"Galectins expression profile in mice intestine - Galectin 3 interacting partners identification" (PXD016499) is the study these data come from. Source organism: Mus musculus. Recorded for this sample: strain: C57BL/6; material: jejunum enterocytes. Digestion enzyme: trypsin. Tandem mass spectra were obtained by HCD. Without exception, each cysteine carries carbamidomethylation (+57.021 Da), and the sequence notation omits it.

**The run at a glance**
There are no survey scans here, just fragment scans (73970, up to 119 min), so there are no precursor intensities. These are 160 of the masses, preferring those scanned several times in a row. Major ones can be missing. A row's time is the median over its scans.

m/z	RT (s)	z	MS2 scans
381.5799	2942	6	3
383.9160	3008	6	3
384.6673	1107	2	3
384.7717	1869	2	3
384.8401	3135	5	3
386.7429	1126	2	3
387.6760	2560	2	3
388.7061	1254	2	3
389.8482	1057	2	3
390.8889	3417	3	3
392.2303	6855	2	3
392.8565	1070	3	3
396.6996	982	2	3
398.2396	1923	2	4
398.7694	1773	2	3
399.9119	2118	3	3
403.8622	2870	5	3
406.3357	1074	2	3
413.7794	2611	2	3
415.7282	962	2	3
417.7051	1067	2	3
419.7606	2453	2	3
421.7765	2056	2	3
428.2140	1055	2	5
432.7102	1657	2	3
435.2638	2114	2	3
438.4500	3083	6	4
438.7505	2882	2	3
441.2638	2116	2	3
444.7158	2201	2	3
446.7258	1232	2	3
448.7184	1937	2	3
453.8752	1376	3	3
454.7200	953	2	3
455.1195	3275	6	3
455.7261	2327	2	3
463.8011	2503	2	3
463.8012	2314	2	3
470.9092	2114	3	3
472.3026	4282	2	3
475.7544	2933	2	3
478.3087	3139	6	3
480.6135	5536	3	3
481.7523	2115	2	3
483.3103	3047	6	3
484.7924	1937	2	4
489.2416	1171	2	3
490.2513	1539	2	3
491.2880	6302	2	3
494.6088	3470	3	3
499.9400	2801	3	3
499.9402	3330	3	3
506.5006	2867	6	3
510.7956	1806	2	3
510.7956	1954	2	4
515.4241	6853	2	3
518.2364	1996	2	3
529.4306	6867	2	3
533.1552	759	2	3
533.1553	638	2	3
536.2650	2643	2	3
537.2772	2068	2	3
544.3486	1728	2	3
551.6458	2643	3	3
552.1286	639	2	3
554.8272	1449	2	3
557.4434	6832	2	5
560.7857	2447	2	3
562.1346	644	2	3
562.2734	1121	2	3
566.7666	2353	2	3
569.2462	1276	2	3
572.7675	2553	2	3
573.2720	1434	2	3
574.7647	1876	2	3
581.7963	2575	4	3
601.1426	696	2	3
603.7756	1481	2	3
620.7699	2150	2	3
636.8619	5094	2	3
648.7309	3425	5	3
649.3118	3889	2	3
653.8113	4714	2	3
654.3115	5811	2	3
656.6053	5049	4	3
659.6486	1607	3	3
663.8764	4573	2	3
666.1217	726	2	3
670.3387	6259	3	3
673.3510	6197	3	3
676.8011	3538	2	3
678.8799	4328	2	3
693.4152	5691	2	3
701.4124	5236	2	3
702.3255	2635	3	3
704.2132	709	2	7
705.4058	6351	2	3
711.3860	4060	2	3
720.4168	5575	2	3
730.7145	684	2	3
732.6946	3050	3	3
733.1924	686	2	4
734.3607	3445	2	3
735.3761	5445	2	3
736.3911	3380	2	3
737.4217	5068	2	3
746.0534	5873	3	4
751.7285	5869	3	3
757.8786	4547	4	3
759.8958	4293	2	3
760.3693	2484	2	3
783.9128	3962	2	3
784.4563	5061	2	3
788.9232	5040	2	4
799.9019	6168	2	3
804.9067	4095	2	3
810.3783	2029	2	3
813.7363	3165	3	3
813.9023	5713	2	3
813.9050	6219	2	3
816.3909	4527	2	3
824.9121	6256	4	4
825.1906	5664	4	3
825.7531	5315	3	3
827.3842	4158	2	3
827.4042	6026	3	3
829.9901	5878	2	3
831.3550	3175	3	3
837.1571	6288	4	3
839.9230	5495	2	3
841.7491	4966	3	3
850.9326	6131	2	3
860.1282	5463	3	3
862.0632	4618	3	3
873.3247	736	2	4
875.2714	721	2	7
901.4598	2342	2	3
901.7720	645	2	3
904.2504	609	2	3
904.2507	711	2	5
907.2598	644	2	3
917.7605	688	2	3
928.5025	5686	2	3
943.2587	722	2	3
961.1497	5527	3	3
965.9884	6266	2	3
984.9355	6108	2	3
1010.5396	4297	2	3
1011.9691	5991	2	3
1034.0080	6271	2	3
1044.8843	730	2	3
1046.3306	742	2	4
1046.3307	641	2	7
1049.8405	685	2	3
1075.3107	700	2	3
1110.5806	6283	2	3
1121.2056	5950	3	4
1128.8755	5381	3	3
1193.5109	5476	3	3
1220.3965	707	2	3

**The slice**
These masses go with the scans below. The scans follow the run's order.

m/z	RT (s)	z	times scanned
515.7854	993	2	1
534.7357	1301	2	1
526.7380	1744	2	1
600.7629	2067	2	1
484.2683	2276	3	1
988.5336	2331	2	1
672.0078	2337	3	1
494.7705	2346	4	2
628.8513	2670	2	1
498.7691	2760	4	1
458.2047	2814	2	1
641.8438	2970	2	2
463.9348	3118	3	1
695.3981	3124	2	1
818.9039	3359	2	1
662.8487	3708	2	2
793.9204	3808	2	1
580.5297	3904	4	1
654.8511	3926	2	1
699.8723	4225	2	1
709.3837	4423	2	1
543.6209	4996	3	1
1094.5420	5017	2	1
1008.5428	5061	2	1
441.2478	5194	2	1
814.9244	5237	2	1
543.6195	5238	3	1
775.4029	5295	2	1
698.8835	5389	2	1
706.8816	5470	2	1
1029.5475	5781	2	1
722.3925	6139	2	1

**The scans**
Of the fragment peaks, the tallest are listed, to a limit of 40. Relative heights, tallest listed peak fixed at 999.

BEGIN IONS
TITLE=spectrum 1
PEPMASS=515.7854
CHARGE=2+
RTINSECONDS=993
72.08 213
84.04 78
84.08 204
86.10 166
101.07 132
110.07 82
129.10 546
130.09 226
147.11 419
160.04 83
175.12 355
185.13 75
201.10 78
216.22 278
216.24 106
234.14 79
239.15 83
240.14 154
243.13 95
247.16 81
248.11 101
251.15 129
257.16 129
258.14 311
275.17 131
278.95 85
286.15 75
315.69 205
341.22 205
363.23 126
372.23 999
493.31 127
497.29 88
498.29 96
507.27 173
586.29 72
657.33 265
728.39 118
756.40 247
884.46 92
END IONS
Suggested sequence: RENSVAVQK
How sure: 99%
Assigned peaks: 147.11 (y1) | 275.17 (y2) | 286.15 (b2) | 586.29 (b5) | 657.33 (b6) | 756.40 (b7) | 884.46 (b8) | 129.10 (y1-18) | 130.09 (y1-17) | 257.16 (y2-18) | 258.14 (y2-17) | 728.39 (y7-17) | 507.27 (precursor-17(2+)) | 72.08 (imm(V)) | 84.04 (imm(E-18)) | 84.08 (imm(K-17)) | 101.07 (imm(Q))

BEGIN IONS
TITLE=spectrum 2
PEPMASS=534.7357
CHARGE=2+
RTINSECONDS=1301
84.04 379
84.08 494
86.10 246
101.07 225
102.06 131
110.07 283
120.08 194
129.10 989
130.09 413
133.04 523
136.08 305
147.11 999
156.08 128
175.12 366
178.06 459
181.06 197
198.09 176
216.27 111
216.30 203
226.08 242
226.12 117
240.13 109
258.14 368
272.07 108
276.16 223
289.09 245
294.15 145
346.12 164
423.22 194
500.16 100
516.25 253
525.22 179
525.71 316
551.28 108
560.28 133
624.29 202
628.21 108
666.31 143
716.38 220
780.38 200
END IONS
Suggested sequence: CQGVVCAM[+15.9949]K
How sure: 99%
Assigned peaks: 147.11 (y1) | 294.15 (y2) | 525.22 (y4) | 624.29 (y5) | 780.38 (y7) | 289.09 (b2) | 346.12 (b3) | 129.10 (y1-18) | 130.09 (y1-17) | 560.28 (y5-64) | 716.38 (y7-64) | 272.07 (b2-17) | 133.04 (a1) | 84.04 (imm(Q-17)) | 84.08 (imm(K-17)) | 101.07 (imm(Q))

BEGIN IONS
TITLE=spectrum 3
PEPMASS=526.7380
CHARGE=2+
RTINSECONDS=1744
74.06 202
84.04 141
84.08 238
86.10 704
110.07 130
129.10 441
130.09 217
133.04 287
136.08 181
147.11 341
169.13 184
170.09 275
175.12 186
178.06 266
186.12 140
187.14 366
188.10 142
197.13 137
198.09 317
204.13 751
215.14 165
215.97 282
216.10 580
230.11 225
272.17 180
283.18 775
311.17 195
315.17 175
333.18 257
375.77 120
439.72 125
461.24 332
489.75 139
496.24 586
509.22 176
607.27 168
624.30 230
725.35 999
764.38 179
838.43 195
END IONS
Relative to scan 2, this peptide measures about 16.00 Da lighter. The peaks in common include that scan's y1. Shifted by that mass: scan 2's y4 to 509.22, y7 to 764.38.
Suggested sequence: CQGVVCAMK
How sure: 90%
Assigned peaks: 147.11 (y1) | 509.22 (y4) | 764.38 (y7) | 129.10 (y1-18) | 130.09 (y1-17) | 133.04 (a1) | 84.04 (imm(Q-17)) | 84.08 (imm(K-17))
Another precursor seems to contribute: GGTLTQYEGK/2 at m/z 527.26, with 204.13 (y2) | 216.10 (b3) | 333.18 (y3) | 496.24 (y4) | 624.30 (y5) | 725.35 (y6) | 838.43 (y7)

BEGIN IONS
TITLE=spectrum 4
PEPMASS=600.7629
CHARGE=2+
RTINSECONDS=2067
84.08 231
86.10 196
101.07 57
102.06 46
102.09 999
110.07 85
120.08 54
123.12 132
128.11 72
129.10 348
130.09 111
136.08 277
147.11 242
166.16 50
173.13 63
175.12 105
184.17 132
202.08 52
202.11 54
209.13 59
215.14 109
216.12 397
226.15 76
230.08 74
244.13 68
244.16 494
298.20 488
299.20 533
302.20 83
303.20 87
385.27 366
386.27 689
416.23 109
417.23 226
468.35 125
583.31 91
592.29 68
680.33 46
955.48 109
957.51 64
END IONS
Suggested sequence: NDYQEEFQK
How sure: 90%
Assigned peaks: 147.11 (y1) | 680.33 (y5) | 230.08 (b2) | 129.10 (y1-18) | 130.09 (y1-17) | 202.08 (a2) | 84.08 (imm(K-17)) | 101.07 (imm(Q)) | 102.06 (imm(E)) | 120.08 (imm(F)) | 136.08 (imm(Y))

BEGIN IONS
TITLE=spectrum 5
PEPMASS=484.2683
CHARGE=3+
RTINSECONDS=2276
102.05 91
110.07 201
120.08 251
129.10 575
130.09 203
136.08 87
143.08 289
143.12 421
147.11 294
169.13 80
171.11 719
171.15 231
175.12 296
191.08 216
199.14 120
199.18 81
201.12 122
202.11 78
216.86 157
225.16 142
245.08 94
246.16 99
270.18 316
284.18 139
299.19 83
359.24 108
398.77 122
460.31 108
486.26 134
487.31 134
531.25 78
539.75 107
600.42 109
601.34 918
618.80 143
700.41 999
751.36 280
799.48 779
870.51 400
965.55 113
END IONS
Suggested sequence: KEDLPAEAHSIIK
How sure: 90%
Assigned peaks: 147.11 (y1) | 460.31 (y4) | 299.19 (y5(2+)) | 965.55 (y9) | 486.26 (b4) | 539.75 (b10(2+)) | 129.10 (y1-18) | 130.09 (y1-17) | 531.25 (b10-17(2+)) | 102.05 (imm(E)) | 110.07 (imm(H))

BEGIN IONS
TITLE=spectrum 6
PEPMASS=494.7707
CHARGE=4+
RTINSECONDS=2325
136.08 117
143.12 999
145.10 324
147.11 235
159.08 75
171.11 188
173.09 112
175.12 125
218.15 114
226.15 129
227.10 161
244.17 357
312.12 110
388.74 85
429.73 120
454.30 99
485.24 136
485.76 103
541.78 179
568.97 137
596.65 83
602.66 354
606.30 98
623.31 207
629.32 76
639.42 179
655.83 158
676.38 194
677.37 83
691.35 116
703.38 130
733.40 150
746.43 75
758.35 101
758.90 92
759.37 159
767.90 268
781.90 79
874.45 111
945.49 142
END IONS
Suggested sequence: GITGIEDKEAWHGKPLPK
How sure: 99%
Assigned peaks: 147.11 (y1) | 244.17 (y2) | 454.30 (y4) | 639.42 (y6) | 388.74 (y7(2+)) | 703.38 (y12(2+)) | 767.90 (y13(2+)) | 568.97 (y15(3+)) | 602.66 (y16(3+)) | 171.11 (b2) | 226.15 (y2-18) | 758.90 (y13-18(2+)) | 143.12 (a2) | 159.08 (int. TG)

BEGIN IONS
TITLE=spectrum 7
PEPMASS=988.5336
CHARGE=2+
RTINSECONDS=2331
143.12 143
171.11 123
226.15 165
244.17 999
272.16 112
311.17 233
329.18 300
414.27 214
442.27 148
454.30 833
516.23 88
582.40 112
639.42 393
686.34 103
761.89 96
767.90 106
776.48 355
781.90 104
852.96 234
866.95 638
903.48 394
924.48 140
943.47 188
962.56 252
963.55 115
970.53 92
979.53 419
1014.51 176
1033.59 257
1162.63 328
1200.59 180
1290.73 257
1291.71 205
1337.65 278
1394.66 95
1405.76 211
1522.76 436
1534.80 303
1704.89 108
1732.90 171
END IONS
The same neutral mass as scan 6, at another charge and at about the same time. Shared peaks include scan 6's b2, y2, y4, y6 and y13(2+).
Suggested sequence: GITGIEDKEAWHGKPLPK
How sure: 99%
Assigned peaks: 244.17 (y2) | 454.30 (y4) | 582.40 (y5) | 639.42 (y6) | 776.48 (y7) | 962.56 (y8) | 1033.59 (y9) | 1162.63 (y10) | 1290.73 (y11) | 1405.76 (y12) | 1534.80 (y13) | 767.90 (y13(2+)) | 852.96 (y15(2+)) | 903.48 (y16(2+)) | 171.11 (b2) | 272.16 (b3) | 329.18 (b4) | 442.27 (b5) | 686.34 (b7) | 943.47 (b9) | 1014.51 (b10) | 1200.59 (b11) | 1337.65 (b12) | 1394.66 (b13) | 1522.76 (b14) | 1732.90 (b16) | 866.95 (b16(2+)) | 226.15 (y2-18) | 311.17 (b4-18) | 143.12 (a2) | 414.27 (a5) | 979.53 (precursor-18(2+))

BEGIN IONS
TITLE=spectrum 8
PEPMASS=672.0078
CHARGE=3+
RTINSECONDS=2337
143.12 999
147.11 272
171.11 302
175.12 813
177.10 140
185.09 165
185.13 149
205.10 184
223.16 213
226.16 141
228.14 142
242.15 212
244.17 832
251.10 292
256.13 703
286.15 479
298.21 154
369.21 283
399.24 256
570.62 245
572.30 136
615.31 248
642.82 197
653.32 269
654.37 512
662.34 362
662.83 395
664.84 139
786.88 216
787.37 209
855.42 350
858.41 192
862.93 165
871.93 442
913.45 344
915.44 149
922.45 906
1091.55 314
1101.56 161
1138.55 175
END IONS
Suggested sequence: GITGIEDKEAWHGKPLPK + a calcium ion in place of two protons (+37.947 Da) (site open)
How sure: 40%
Not ruled out: something unlisted, probability 60%
Assigned peaks: 147.11 (y1) | 244.17 (y2) | 664.84 (y11(2+)) | 786.88 (y13(2+)) | 871.93 (y15(2+)) | 922.45 (y16(2+)) | 615.31 (y16(3+)) | 171.11 (b2) | 226.16 (y2-18) | 862.93 (y15-18(2+)) | 913.45 (y16-18(2+)) | 143.12 (a2)

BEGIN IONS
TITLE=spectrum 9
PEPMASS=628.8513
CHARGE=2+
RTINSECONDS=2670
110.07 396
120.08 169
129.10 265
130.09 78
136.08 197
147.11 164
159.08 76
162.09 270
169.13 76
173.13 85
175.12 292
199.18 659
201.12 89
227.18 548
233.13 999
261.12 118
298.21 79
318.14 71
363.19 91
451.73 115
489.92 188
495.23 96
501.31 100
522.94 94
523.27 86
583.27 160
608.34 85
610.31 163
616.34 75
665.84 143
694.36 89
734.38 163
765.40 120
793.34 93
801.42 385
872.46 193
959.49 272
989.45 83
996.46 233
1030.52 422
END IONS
Suggested sequence: LLASAGQDNIVR
How sure: 99%
Assigned peaks: 175.12 (y1) | 501.31 (y4) | 616.34 (y5) | 801.42 (y7) | 872.46 (y8) | 959.49 (y9) | 1030.52 (y10) | 227.18 (b2) | 298.21 (b3) | 199.18 (a2)

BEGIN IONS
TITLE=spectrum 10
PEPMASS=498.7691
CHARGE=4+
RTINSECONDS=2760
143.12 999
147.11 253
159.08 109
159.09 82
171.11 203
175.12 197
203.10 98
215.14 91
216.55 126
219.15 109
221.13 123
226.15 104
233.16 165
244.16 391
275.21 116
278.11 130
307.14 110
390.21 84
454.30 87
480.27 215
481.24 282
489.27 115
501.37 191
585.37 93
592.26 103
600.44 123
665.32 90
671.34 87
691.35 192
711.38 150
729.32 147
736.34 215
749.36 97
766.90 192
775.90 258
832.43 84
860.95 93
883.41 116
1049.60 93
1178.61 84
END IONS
Suggested sequence: GITGIEDKEAW[+15.9949]HGKPLPK
How sure: 40%
Not ruled out: GITGIEDKEAWH[+15.9949]GKPLPK, probability 35%; something unlisted, probability 25%
Too few site-determining ions to place the modification firmly.
Assigned peaks, assuming the first: 147.11 (y1) | 244.16 (y2) | 454.30 (y4) | 711.38 (y12(2+)) | 775.90 (y13(2+)) | 832.43 (y14(2+)) | 860.95 (y15(2+)) | 171.11 (b2) | 226.15 (y2-18) | 766.90 (y13-18(2+)) | 143.12 (a2) | 159.08 (int. TG) | 215.14 (int. IT) | 159.09 (imm(W))

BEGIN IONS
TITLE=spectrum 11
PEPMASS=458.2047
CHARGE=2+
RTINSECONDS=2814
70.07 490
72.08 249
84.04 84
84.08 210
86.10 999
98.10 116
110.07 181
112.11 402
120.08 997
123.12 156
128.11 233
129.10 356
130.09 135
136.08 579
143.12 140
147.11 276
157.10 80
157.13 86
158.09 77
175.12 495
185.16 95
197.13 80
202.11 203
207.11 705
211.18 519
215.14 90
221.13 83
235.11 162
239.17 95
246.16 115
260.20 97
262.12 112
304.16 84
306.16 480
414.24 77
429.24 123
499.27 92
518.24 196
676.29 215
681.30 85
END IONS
Suggested sequence: SFYPDMR
How sure: 60%
Not ruled out: something unlisted, probability 40%
Assigned peaks: 175.12 (y1) | 306.16 (y2) | 518.24 (y4) | 681.30 (y5) | 235.11 (b2) | 158.09 (y1-17) | 207.11 (a2) | 70.07 (imm(P)) | 120.08 (imm(F)) | 136.08 (imm(Y))

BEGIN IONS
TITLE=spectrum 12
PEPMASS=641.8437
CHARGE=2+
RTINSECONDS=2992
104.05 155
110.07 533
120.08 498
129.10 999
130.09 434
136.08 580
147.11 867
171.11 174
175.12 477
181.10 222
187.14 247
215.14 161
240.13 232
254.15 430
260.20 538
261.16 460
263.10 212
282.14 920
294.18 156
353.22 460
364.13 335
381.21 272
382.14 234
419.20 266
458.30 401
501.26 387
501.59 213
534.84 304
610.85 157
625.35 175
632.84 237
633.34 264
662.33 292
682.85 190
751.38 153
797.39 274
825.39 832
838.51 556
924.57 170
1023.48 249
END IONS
Suggested sequence: RFDVSGYPTLK
How sure: 99%
Assigned peaks: 147.11 (y1) | 260.20 (y2) | 458.30 (y4) | 419.20 (b3) | 662.33 (b6) | 825.39 (b7) | 1023.48 (b9) | 129.10 (y1-18) | 130.09 (y1-17) | 797.39 (a7) | 632.84 (precursor-18(2+)) | 633.34 (precursor-17(2+)) | 120.08 (imm(F)) | 136.08 (imm(Y))

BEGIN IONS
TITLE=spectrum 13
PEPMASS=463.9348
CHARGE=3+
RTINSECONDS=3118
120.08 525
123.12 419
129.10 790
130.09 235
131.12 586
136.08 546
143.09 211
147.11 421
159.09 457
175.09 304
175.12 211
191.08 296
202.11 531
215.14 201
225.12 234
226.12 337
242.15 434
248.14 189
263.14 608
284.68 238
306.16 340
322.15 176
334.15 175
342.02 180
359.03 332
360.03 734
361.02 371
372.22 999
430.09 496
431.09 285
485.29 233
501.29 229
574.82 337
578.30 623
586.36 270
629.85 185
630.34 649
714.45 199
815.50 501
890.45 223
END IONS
Suggested sequence: LQFWTKTLPQK
How sure: 99%
Assigned peaks: 147.11 (y1) | 372.22 (y3) | 586.36 (y5) | 714.45 (y6) | 815.50 (y7) | 501.29 (y8(2+)) | 574.82 (y9(2+)) | 242.15 (b2) | 129.10 (y1-18) | 130.09 (y1-17) | 629.85 (y10-18(2+)) | 630.34 (y10-17(2+)) | 225.12 (b2-17) | 120.08 (imm(F)) | 159.09 (imm(W))

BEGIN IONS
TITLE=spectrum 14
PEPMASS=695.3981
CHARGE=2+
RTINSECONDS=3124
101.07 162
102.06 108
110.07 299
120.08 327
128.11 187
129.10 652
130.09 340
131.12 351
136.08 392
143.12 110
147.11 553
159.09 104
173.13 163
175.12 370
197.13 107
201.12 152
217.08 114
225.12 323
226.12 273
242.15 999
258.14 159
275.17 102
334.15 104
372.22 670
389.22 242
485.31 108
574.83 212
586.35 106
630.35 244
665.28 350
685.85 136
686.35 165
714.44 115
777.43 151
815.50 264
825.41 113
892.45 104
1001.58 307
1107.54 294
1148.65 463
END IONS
The same neutral mass as scan 13, at another charge and at about the same time. The peaks in common include that scan's b2, y1, y3, y5, y6, y7 and y9(2+).
Suggested sequence: LQFWTKTLPQK
How sure: 99%
Assigned peaks: 147.11 (y1) | 275.17 (y2) | 372.22 (y3) | 485.31 (y4) | 586.35 (y5) | 714.44 (y6) | 815.50 (y7) | 1001.58 (y8) | 1148.65 (y9) | 574.83 (y9(2+)) | 242.15 (b2) | 389.22 (b3) | 129.10 (y1-18) | 130.09 (y1-17) | 258.14 (y2-17) | 225.12 (b2-17) | 226.12 (int. PQ) | 334.15 (int. FW) | 101.07 (imm(Q)) | 120.08 (imm(F)) | 159.09 (imm(W))

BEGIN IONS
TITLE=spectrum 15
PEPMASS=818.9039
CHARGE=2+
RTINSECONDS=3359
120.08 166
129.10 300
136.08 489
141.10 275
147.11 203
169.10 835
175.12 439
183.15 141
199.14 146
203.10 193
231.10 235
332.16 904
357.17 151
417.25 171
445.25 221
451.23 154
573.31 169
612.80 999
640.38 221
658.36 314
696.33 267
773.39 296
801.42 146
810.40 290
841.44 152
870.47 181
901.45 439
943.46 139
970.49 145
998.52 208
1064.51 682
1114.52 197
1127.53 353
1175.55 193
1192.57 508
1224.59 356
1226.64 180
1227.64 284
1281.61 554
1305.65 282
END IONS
Suggested sequence: PAYLQYQDAANNLR
How sure: 99%
Assigned peaks: 175.12 (y1) | 658.36 (y6) | 773.39 (y7) | 901.45 (y8) | 451.23 (y8(2+)) | 1064.51 (y9) | 1192.57 (y10) | 1305.65 (y11) | 169.10 (b2) | 332.16 (b3) | 445.25 (b4) | 573.31 (b5) | 1175.55 (y10-17) | 141.10 (a2) | 417.25 (a4) | 810.40 (precursor-17(2+)) | 136.08 (imm(Y))

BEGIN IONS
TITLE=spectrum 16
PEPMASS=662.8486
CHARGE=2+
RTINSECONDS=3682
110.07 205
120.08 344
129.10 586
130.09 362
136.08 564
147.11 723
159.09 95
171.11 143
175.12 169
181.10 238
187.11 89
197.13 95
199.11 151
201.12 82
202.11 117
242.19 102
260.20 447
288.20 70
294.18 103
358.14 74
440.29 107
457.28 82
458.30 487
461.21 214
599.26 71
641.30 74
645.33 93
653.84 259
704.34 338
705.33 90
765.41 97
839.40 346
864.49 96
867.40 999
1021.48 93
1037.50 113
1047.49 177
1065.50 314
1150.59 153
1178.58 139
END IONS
Compared with scan 12, the neutral mass is about 42.01 Da heavier. Recurring here: that scan's y1, y2 and y4. Shifted by that mass: that scan's b3 to 461.21, b6 to 704.34, b7 to 867.40, b9 to 1065.50.
Suggested sequence: [+42.0106]-RFDVSGYPTLK
How sure: 80%
Not ruled out: something unlisted, probability 20%
Assigned peaks: 147.11 (y1) | 260.20 (y2) | 458.30 (y4) | 765.41 (y7) | 864.49 (y8) | 461.21 (b3) | 704.34 (b6) | 867.40 (b7) | 1065.50 (b9) | 1178.58 (b10) | 129.10 (y1-18) | 130.09 (y1-17) | 242.19 (y2-18) | 440.29 (y4-18) | 1047.49 (b9-18) | 839.40 (a7) | 1037.50 (a9) | 1150.59 (a10) | 653.84 (precursor-18(2+)) | 171.11 (int. PT-28) | 181.10 (int. PT-18) | 187.11 (int. VS) | 199.11 (int. PT) | 120.08 (imm(F)) | 136.08 (imm(Y))

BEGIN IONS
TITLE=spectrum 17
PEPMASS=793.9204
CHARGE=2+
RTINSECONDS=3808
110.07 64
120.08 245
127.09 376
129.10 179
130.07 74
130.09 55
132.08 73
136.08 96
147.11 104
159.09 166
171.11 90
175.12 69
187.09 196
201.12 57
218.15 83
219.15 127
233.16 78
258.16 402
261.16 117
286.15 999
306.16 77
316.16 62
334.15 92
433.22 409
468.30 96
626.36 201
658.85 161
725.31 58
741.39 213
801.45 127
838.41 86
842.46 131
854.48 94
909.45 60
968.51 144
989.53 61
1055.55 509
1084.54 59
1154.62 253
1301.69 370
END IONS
Suggested sequence: VWFVSNIDGTHIAK
How sure: 99%
Assigned peaks: 147.11 (y1) | 218.15 (y2) | 468.30 (y4) | 626.36 (y6) | 741.39 (y7) | 854.48 (y8) | 968.51 (y9) | 1055.55 (y10) | 1154.62 (y11) | 1301.69 (y12) | 286.15 (b2) | 433.22 (b3) | 129.10 (y1-18) | 130.09 (y1-17) | 201.12 (y2-17) | 258.16 (a2) | 110.07 (imm(H)) | 120.08 (imm(F)) | 159.09 (imm(W))

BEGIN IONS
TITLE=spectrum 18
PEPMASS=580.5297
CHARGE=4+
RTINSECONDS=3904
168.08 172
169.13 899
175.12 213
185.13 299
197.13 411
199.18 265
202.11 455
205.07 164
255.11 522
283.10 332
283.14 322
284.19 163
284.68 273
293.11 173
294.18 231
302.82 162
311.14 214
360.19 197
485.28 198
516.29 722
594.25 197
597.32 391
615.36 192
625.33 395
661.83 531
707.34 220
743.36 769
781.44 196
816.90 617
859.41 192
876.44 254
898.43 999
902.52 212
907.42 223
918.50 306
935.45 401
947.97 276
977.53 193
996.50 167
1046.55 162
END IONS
Suggested sequence: no reliable match

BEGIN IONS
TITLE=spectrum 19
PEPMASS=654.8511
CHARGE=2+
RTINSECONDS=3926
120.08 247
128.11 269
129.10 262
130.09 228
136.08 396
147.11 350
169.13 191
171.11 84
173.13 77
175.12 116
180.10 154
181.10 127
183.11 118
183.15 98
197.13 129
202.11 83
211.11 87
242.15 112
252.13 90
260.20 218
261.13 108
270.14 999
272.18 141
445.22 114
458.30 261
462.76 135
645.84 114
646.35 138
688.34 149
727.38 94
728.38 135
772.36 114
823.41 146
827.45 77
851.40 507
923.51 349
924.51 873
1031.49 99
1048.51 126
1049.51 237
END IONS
Against scan 12, the neutral mass is about 26.01 Da heavier. Shared peaks include that scan's y1, y2 and y4. Shifted by that mass: that scan's b3 to 445.22, b6 to 688.34, b7 to 851.40, b9 to 1049.51.
Suggested sequence: [+26.0157]-RFDVSGYPTLK
How sure: 75%
Not ruled out: something unlisted, probability 25%
Assigned peaks: 147.11 (y1) | 260.20 (y2) | 458.30 (y4) | 445.22 (b3) | 688.34 (b6) | 851.40 (b7) | 1049.51 (b9) | 129.10 (y1-18) | 130.09 (y1-17) | 1031.49 (b9-18) | 823.41 (a7) | 645.84 (precursor-18(2+)) | 120.08 (imm(F)) | 136.08 (imm(Y)) | 646.35 (precursor-18(2+)+i)

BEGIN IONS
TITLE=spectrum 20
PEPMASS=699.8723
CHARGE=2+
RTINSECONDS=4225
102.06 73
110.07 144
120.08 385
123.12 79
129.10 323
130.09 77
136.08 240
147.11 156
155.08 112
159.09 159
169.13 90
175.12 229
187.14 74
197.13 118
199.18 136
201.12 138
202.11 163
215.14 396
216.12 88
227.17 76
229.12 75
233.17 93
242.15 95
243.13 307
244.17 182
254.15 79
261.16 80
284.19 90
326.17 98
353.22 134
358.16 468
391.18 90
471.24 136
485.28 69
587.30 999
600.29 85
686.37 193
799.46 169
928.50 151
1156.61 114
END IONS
Suggested sequence: IEDLELVPVES[+27.9949]K
How sure: 90%
Assigned peaks: 147.11 (y1) | 391.18 (y3) | 587.30 (y5) | 686.37 (y6) | 799.46 (y7) | 928.50 (y8) | 1156.61 (y10) | 243.13 (b2) | 358.16 (b3) | 471.24 (b4) | 600.29 (b5) | 129.10 (y1-18) | 130.09 (y1-17) | 215.14 (a2) | 169.13 (int. VP-28) | 197.13 (int. VP) | 201.12 (int. DL-28) | 229.12 (int. DL) | 326.17 (int. PVE) | 102.06 (imm(E))

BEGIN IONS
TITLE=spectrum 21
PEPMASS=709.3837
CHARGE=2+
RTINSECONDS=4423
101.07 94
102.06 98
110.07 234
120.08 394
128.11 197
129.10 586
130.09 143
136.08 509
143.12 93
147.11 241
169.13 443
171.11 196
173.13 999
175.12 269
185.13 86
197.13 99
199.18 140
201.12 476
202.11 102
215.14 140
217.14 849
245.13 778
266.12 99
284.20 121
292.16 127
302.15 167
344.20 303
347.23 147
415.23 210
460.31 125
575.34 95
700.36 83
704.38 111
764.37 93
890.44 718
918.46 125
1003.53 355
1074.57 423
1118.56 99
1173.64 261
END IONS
Suggested sequence: IMVALGEEDLSIK
How sure: 99%
Assigned peaks: 147.11 (y1) | 347.23 (y3) | 460.31 (y4) | 575.34 (y5) | 704.38 (y6) | 890.44 (y8) | 1003.53 (y9) | 1074.57 (y10) | 1173.64 (y11) | 245.13 (b2) | 344.20 (b3) | 415.23 (b4) | 129.10 (y1-18) | 130.09 (y1-17) | 217.14 (a2) | 143.12 (int. VA-28) | 171.11 (int. VA) | 173.13 (int. LS-28) | 185.13 (int. AL) | 201.12 (int. LS) | 284.20 (int. VAL) | 302.15 (int. MVA) | 102.06 (imm(E))

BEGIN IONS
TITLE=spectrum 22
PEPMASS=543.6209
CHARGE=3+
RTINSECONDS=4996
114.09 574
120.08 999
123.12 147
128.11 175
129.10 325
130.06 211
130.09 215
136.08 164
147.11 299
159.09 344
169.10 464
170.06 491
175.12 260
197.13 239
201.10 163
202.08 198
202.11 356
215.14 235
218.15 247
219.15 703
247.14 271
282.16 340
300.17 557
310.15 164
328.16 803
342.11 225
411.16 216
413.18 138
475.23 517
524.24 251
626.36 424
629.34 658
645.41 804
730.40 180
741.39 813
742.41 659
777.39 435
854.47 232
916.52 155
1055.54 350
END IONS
Against scan 17, the neutral mass is about 42.01 Da heavier. Shared peaks include scan 17's y1, y2, y6, y7, y8 and y10. Moved by the same mass: scan 17's b2 to 328.16, b3 to 475.23.
Suggested sequence: [+42.0106]-VWFVSNIDGTHIAK
How sure: 85%
Not ruled out: something unlisted, probability 15%
Assigned peaks: 147.11 (y1) | 218.15 (y2) | 626.36 (y6) | 741.39 (y7) | 854.47 (y8) | 1055.54 (y10) | 328.16 (b2) | 475.23 (b3) | 129.10 (y1-18) | 130.09 (y1-17) | 310.15 (b2-18) | 114.09 (a1) | 300.17 (a2) | 202.08 (int. SN) | 219.15 (int. FV-28) | 247.14 (int. FV) | 411.16 (int. DGTH) | 120.08 (imm(F)) | 159.09 (imm(W))

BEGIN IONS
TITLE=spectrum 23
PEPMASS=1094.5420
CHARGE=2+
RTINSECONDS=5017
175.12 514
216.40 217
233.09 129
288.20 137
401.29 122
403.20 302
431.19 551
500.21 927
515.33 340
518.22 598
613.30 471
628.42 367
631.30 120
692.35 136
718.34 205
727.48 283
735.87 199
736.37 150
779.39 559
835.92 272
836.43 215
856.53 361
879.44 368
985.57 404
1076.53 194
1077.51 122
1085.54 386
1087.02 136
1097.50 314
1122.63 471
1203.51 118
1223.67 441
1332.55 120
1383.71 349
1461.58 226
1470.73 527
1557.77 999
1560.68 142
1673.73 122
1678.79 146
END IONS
Suggested sequence: IN[-17.0265]GYSISSCTHEEVINLIR
How sure: 70%
Not ruled out: something unlisted, probability 30%
Assigned peaks: 175.12 (y1) | 288.20 (y2) | 401.29 (y3) | 515.33 (y4) | 628.42 (y5) | 727.48 (y6) | 856.53 (y7) | 985.57 (y8) | 1122.63 (y9) | 1223.67 (y10) | 1383.71 (y11) | 692.35 (y11(2+)) | 1470.73 (y12) | 735.87 (y12(2+)) | 1557.77 (y13) | 779.39 (y13(2+)) | 835.92 (y14(2+)) | 879.44 (y15(2+)) | 431.19 (b4) | 518.22 (b5) | 631.30 (b6) | 718.34 (b7) | 1203.51 (b11) | 1332.55 (b12) | 1461.58 (b13) | 1560.68 (b14) | 1673.73 (b15) | 500.21 (b5-18) | 613.30 (b6-18) | 403.20 (a4) | 1085.54 (precursor-18(2+))

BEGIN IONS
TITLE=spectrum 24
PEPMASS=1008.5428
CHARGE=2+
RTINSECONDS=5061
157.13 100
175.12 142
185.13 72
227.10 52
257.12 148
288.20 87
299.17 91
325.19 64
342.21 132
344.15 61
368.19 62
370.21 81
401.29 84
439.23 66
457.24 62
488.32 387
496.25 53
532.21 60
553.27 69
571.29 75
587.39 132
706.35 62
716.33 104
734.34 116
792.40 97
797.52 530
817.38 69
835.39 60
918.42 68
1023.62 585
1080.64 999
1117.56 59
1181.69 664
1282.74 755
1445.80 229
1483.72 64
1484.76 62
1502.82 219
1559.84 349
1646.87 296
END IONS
Suggested sequence: ALGGASGGYTTGPEPLVSLLR
How sure: 99%
Assigned peaks: 175.12 (y1) | 288.20 (y2) | 401.29 (y3) | 488.32 (y4) | 587.39 (y5) | 797.52 (y7) | 1023.62 (y9) | 1080.64 (y10) | 1181.69 (y11) | 1282.74 (y12) | 1445.80 (y13) | 1502.82 (y14) | 1559.84 (y15) | 1646.87 (y16) | 185.13 (b2) | 299.17 (b4) | 370.21 (b5) | 457.24 (b6) | 571.29 (b8) | 835.39 (b10) | 439.23 (b6-18) | 496.25 (b7-18) | 553.27 (b8-18) | 716.33 (b9-18) | 817.38 (b10-18) | 918.42 (b11-18) | 157.13 (a2) | 342.21 (a5) | 227.10 (int. PE)

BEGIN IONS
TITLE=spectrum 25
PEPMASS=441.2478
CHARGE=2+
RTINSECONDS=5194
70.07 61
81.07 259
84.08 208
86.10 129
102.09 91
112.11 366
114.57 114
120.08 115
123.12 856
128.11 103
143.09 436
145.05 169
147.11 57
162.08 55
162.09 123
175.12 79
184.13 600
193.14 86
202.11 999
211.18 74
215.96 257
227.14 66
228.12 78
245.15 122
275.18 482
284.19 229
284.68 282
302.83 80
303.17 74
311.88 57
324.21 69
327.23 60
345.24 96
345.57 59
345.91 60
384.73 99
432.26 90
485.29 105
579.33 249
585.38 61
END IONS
Suggested sequence: [+42.0106]-IFFLSGR
How sure: 98%
Assigned peaks: 175.12 (y1) | 432.26 (y4) | 579.33 (y5) | 303.17 (b2) | 128.11 (a1) | 275.18 (a2) | 86.10 (imm(L/I)) | 120.08 (imm(F))

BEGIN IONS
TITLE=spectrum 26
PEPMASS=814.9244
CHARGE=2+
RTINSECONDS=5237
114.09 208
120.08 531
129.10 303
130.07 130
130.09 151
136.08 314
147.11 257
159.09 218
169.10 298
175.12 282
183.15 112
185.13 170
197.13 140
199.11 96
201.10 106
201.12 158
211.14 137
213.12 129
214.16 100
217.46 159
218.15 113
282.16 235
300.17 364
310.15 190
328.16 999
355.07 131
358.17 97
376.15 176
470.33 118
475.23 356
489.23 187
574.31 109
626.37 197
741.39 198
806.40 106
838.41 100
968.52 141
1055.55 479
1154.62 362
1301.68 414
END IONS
Same neutral mass as scan 22, in a different charge state, but 4 min later. Recurring here: that scan's b2, b3, y1, y2, y6, y7 and y10.
Suggested sequence: [+42.0106]-VWFVSNIDGTHIAK
How sure: 80%
Not ruled out: something unlisted, probability 20%
Assigned peaks: 147.11 (y1) | 218.15 (y2) | 626.37 (y6) | 741.39 (y7) | 968.52 (y9) | 1055.55 (y10) | 1154.62 (y11) | 1301.68 (y12) | 328.16 (b2) | 475.23 (b3) | 574.31 (b4) | 129.10 (y1-18) | 130.09 (y1-17) | 201.12 (y2-17) | 310.15 (b2-18) | 114.09 (a1) | 300.17 (a2) | 185.13 (int. IA) | 120.08 (imm(F)) | 159.09 (imm(W))

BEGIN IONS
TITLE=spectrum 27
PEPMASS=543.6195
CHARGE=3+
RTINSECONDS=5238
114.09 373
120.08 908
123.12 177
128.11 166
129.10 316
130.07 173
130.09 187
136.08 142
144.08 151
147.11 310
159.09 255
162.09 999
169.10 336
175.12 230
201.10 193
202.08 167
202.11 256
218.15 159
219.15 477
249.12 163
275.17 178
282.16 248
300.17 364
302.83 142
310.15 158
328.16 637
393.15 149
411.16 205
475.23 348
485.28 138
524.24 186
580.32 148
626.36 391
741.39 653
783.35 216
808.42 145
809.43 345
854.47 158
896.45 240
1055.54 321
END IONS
Same precursor as scan 22, but 4 min later. The peaks in common include scan 22's b2, b3, y1, y2, y6, y7, y8 and y10.
Suggested sequence: [+42.0106]-VWFVSNIDGTHIAK
How sure: 85%
Not ruled out: something unlisted, probability 15%
Assigned peaks: 147.11 (y1) | 218.15 (y2) | 626.36 (y6) | 741.39 (y7) | 854.47 (y8) | 1055.54 (y10) | 328.16 (b2) | 475.23 (b3) | 129.10 (y1-18) | 130.09 (y1-17) | 310.15 (b2-18) | 114.09 (a1) | 300.17 (a2) | 202.08 (int. SN) | 411.16 (int. DGTH) | 120.08 (imm(F)) | 159.09 (imm(W))

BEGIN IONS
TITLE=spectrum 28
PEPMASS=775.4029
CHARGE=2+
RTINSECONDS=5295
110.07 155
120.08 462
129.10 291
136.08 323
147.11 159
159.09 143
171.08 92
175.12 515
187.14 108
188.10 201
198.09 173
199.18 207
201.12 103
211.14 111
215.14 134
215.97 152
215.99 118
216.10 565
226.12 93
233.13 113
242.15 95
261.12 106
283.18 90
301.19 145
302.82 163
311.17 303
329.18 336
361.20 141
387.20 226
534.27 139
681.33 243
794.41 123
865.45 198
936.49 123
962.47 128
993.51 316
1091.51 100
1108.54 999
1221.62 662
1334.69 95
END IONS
Suggested sequence: NTLLN[+0.9840]GAAIFFPDR
How sure: 99%
Assigned peaks: 175.12 (y1) | 387.20 (y3) | 534.27 (y4) | 681.33 (y5) | 794.41 (y6) | 865.45 (y7) | 936.49 (y8) | 993.51 (y9) | 1108.54 (y10) | 1221.62 (y11) | 1334.69 (y12) | 216.10 (b2) | 329.18 (b3) | 1091.51 (y10-17) | 198.09 (b2-18) | 311.17 (b3-18) | 188.10 (a2) | 301.19 (a3) | 187.14 (int. TL-28) | 215.14 (int. TL) | 120.08 (imm(F))

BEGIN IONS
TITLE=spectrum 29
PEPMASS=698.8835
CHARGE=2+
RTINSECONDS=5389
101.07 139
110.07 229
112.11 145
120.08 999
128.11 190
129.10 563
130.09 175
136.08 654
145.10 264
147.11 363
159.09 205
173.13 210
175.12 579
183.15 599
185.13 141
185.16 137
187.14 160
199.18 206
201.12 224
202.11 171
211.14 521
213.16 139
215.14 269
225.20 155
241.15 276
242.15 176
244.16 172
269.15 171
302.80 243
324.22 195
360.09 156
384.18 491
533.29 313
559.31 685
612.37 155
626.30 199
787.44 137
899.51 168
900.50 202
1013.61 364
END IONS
Suggested sequence: [+26.0157]-IEDLELVPVESK
How sure: 90%
Assigned peaks: 147.11 (y1) | 559.31 (y5) | 900.50 (y8) | 269.15 (b2) | 384.18 (b3) | 626.30 (b5) | 129.10 (y1-18) | 130.09 (y1-17) | 112.11 (a1) | 241.15 (a2)

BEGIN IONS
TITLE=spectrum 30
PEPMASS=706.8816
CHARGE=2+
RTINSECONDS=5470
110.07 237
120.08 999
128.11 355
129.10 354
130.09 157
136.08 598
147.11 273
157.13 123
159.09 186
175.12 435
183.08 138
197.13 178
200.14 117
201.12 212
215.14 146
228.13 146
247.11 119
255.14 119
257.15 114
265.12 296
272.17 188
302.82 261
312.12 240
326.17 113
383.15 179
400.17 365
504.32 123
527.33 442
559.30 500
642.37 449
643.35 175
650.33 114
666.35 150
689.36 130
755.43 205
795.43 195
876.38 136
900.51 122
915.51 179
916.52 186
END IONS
Suggested sequence: [+42.0106]-IEDLELVPVESK
How sure: 40%
Not ruled out: something unlisted, probability 60%
Assigned peaks: 147.11 (y1) | 559.30 (y5) | 900.51 (y8) | 400.17 (b3) | 129.10 (y1-18) | 130.09 (y1-17) | 128.11 (a1) | 257.15 (a2)

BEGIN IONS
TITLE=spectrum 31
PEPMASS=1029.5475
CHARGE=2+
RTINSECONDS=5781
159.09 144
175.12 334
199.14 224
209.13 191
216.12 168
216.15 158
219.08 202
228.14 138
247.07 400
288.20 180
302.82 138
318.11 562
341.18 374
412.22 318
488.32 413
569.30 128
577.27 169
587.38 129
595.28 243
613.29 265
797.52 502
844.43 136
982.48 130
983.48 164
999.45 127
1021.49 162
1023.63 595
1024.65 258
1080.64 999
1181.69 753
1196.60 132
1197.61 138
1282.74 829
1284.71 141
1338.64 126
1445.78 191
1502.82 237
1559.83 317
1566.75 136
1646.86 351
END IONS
Compared with scan 24, the neutral mass is about 42.01 Da heavier. Shared peaks include that scan's y9, y10, y11, y12, y13, y14, y15 and y16. Shifted by that mass: scan 24's b4 to 341.18, b5 to 412.22, b8 to 613.29.
Suggested sequence: [+42.0106]-ALGGASGGYTTGPEPLVSLLR
How sure: 85%
Not ruled out: something unlisted, probability 15%
Assigned peaks: 175.12 (y1) | 288.20 (y2) | 488.32 (y4) | 587.38 (y5) | 797.52 (y7) | 1023.63 (y9) | 1080.64 (y10) | 1181.69 (y11) | 1282.74 (y12) | 1445.78 (y13) | 1502.82 (y14) | 1559.83 (y15) | 1646.86 (y16) | 341.18 (b4) | 412.22 (b5) | 613.29 (b8) | 209.13 (b2-18) | 595.28 (b8-18) | 199.14 (a2) | 228.14 (int. LGG)

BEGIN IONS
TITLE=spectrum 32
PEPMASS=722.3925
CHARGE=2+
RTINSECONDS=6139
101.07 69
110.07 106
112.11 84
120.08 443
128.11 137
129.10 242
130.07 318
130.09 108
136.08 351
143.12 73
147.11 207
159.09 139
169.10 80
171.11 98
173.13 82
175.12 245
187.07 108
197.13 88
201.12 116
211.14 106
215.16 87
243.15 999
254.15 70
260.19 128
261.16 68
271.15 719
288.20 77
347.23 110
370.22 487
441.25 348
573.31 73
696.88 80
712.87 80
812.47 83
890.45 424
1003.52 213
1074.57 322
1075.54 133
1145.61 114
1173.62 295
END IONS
Relative to scan 21, this peptide measures about 26.02 Da heavier. Shared peaks include that scan's y1, y3, y8, y9, y10 and y11. Shifted by that mass: that scan's b2 to 271.15, b3 to 370.22, b4 to 441.25.
Suggested sequence: [+26.0157]-IMVALGEEDLSIK
How sure: 85%
Not ruled out: something unlisted, probability 15%
Assigned peaks: 147.11 (y1) | 260.19 (y2) | 347.23 (y3) | 890.45 (y8) | 1003.52 (y9) | 1074.57 (y10) | 1173.62 (y11) | 271.15 (b2) | 370.22 (b3) | 441.25 (b4) | 129.10 (y1-18) | 130.09 (y1-17) | 112.11 (a1) | 243.15 (a2) | 143.12 (int. VA-28) | 171.11 (int. VA) | 173.13 (int. LS-28) | 187.07 (int. GE) | 201.12 (int. LS)

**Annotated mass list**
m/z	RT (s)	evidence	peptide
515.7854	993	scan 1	RENSVAVQK
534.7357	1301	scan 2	CQGVVCAM[+15.9949]K
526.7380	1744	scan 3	CQGVVCAMK
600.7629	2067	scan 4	NDYQEEFQK
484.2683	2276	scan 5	KEDLPAEAHSIIK
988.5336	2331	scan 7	GITGIEDKEAWHGKPLPK
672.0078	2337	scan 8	GITGIEDKEAWHGKPLPK + a calcium ion in place of two protons (+37.947 Da) (site open) (only a guess)
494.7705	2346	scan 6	GITGIEDKEAWHGKPLPK
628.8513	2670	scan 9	LLASAGQDNIVR
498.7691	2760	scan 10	GITGIEDKEAW[+15.9949]HGKPLPK (only a guess)
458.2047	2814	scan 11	SFYPDMR (uncertain)
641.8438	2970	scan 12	RFDVSGYPTLK
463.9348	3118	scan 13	LQFWTKTLPQK
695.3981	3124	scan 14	LQFWTKTLPQK
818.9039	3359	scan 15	PAYLQYQDAANNLR
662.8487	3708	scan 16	[+42.0106]-RFDVSGYPTLK (uncertain)
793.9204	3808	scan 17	VWFVSNIDGTHIAK
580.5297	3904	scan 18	not assigned
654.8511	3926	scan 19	[+26.0157]-RFDVSGYPTLK (uncertain)
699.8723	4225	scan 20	IEDLELVPVES[+27.9949]K
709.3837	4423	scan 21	IMVALGEEDLSIK
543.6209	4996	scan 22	[+42.0106]-VWFVSNIDGTHIAK
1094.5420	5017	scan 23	IN[-17.0265]GYSISSCTHEEVINLIR (uncertain)
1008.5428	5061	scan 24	ALGGASGGYTTGPEPLVSLLR
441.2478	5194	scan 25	[+42.0106]-IFFLSGR
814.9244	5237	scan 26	[+42.0106]-VWFVSNIDGTHIAK (uncertain)
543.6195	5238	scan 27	[+42.0106]-VWFVSNIDGTHIAK
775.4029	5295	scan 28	NTLLN[+0.9840]GAAIFFPDR
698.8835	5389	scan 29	[+26.0157]-IEDLELVPVESK
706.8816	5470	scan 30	[+42.0106]-IEDLELVPVESK (only a guess)
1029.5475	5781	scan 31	[+42.0106]-ALGGASGGYTTGPEPLVSLLR
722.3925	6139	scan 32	[+26.0157]-IMVALGEEDLSIK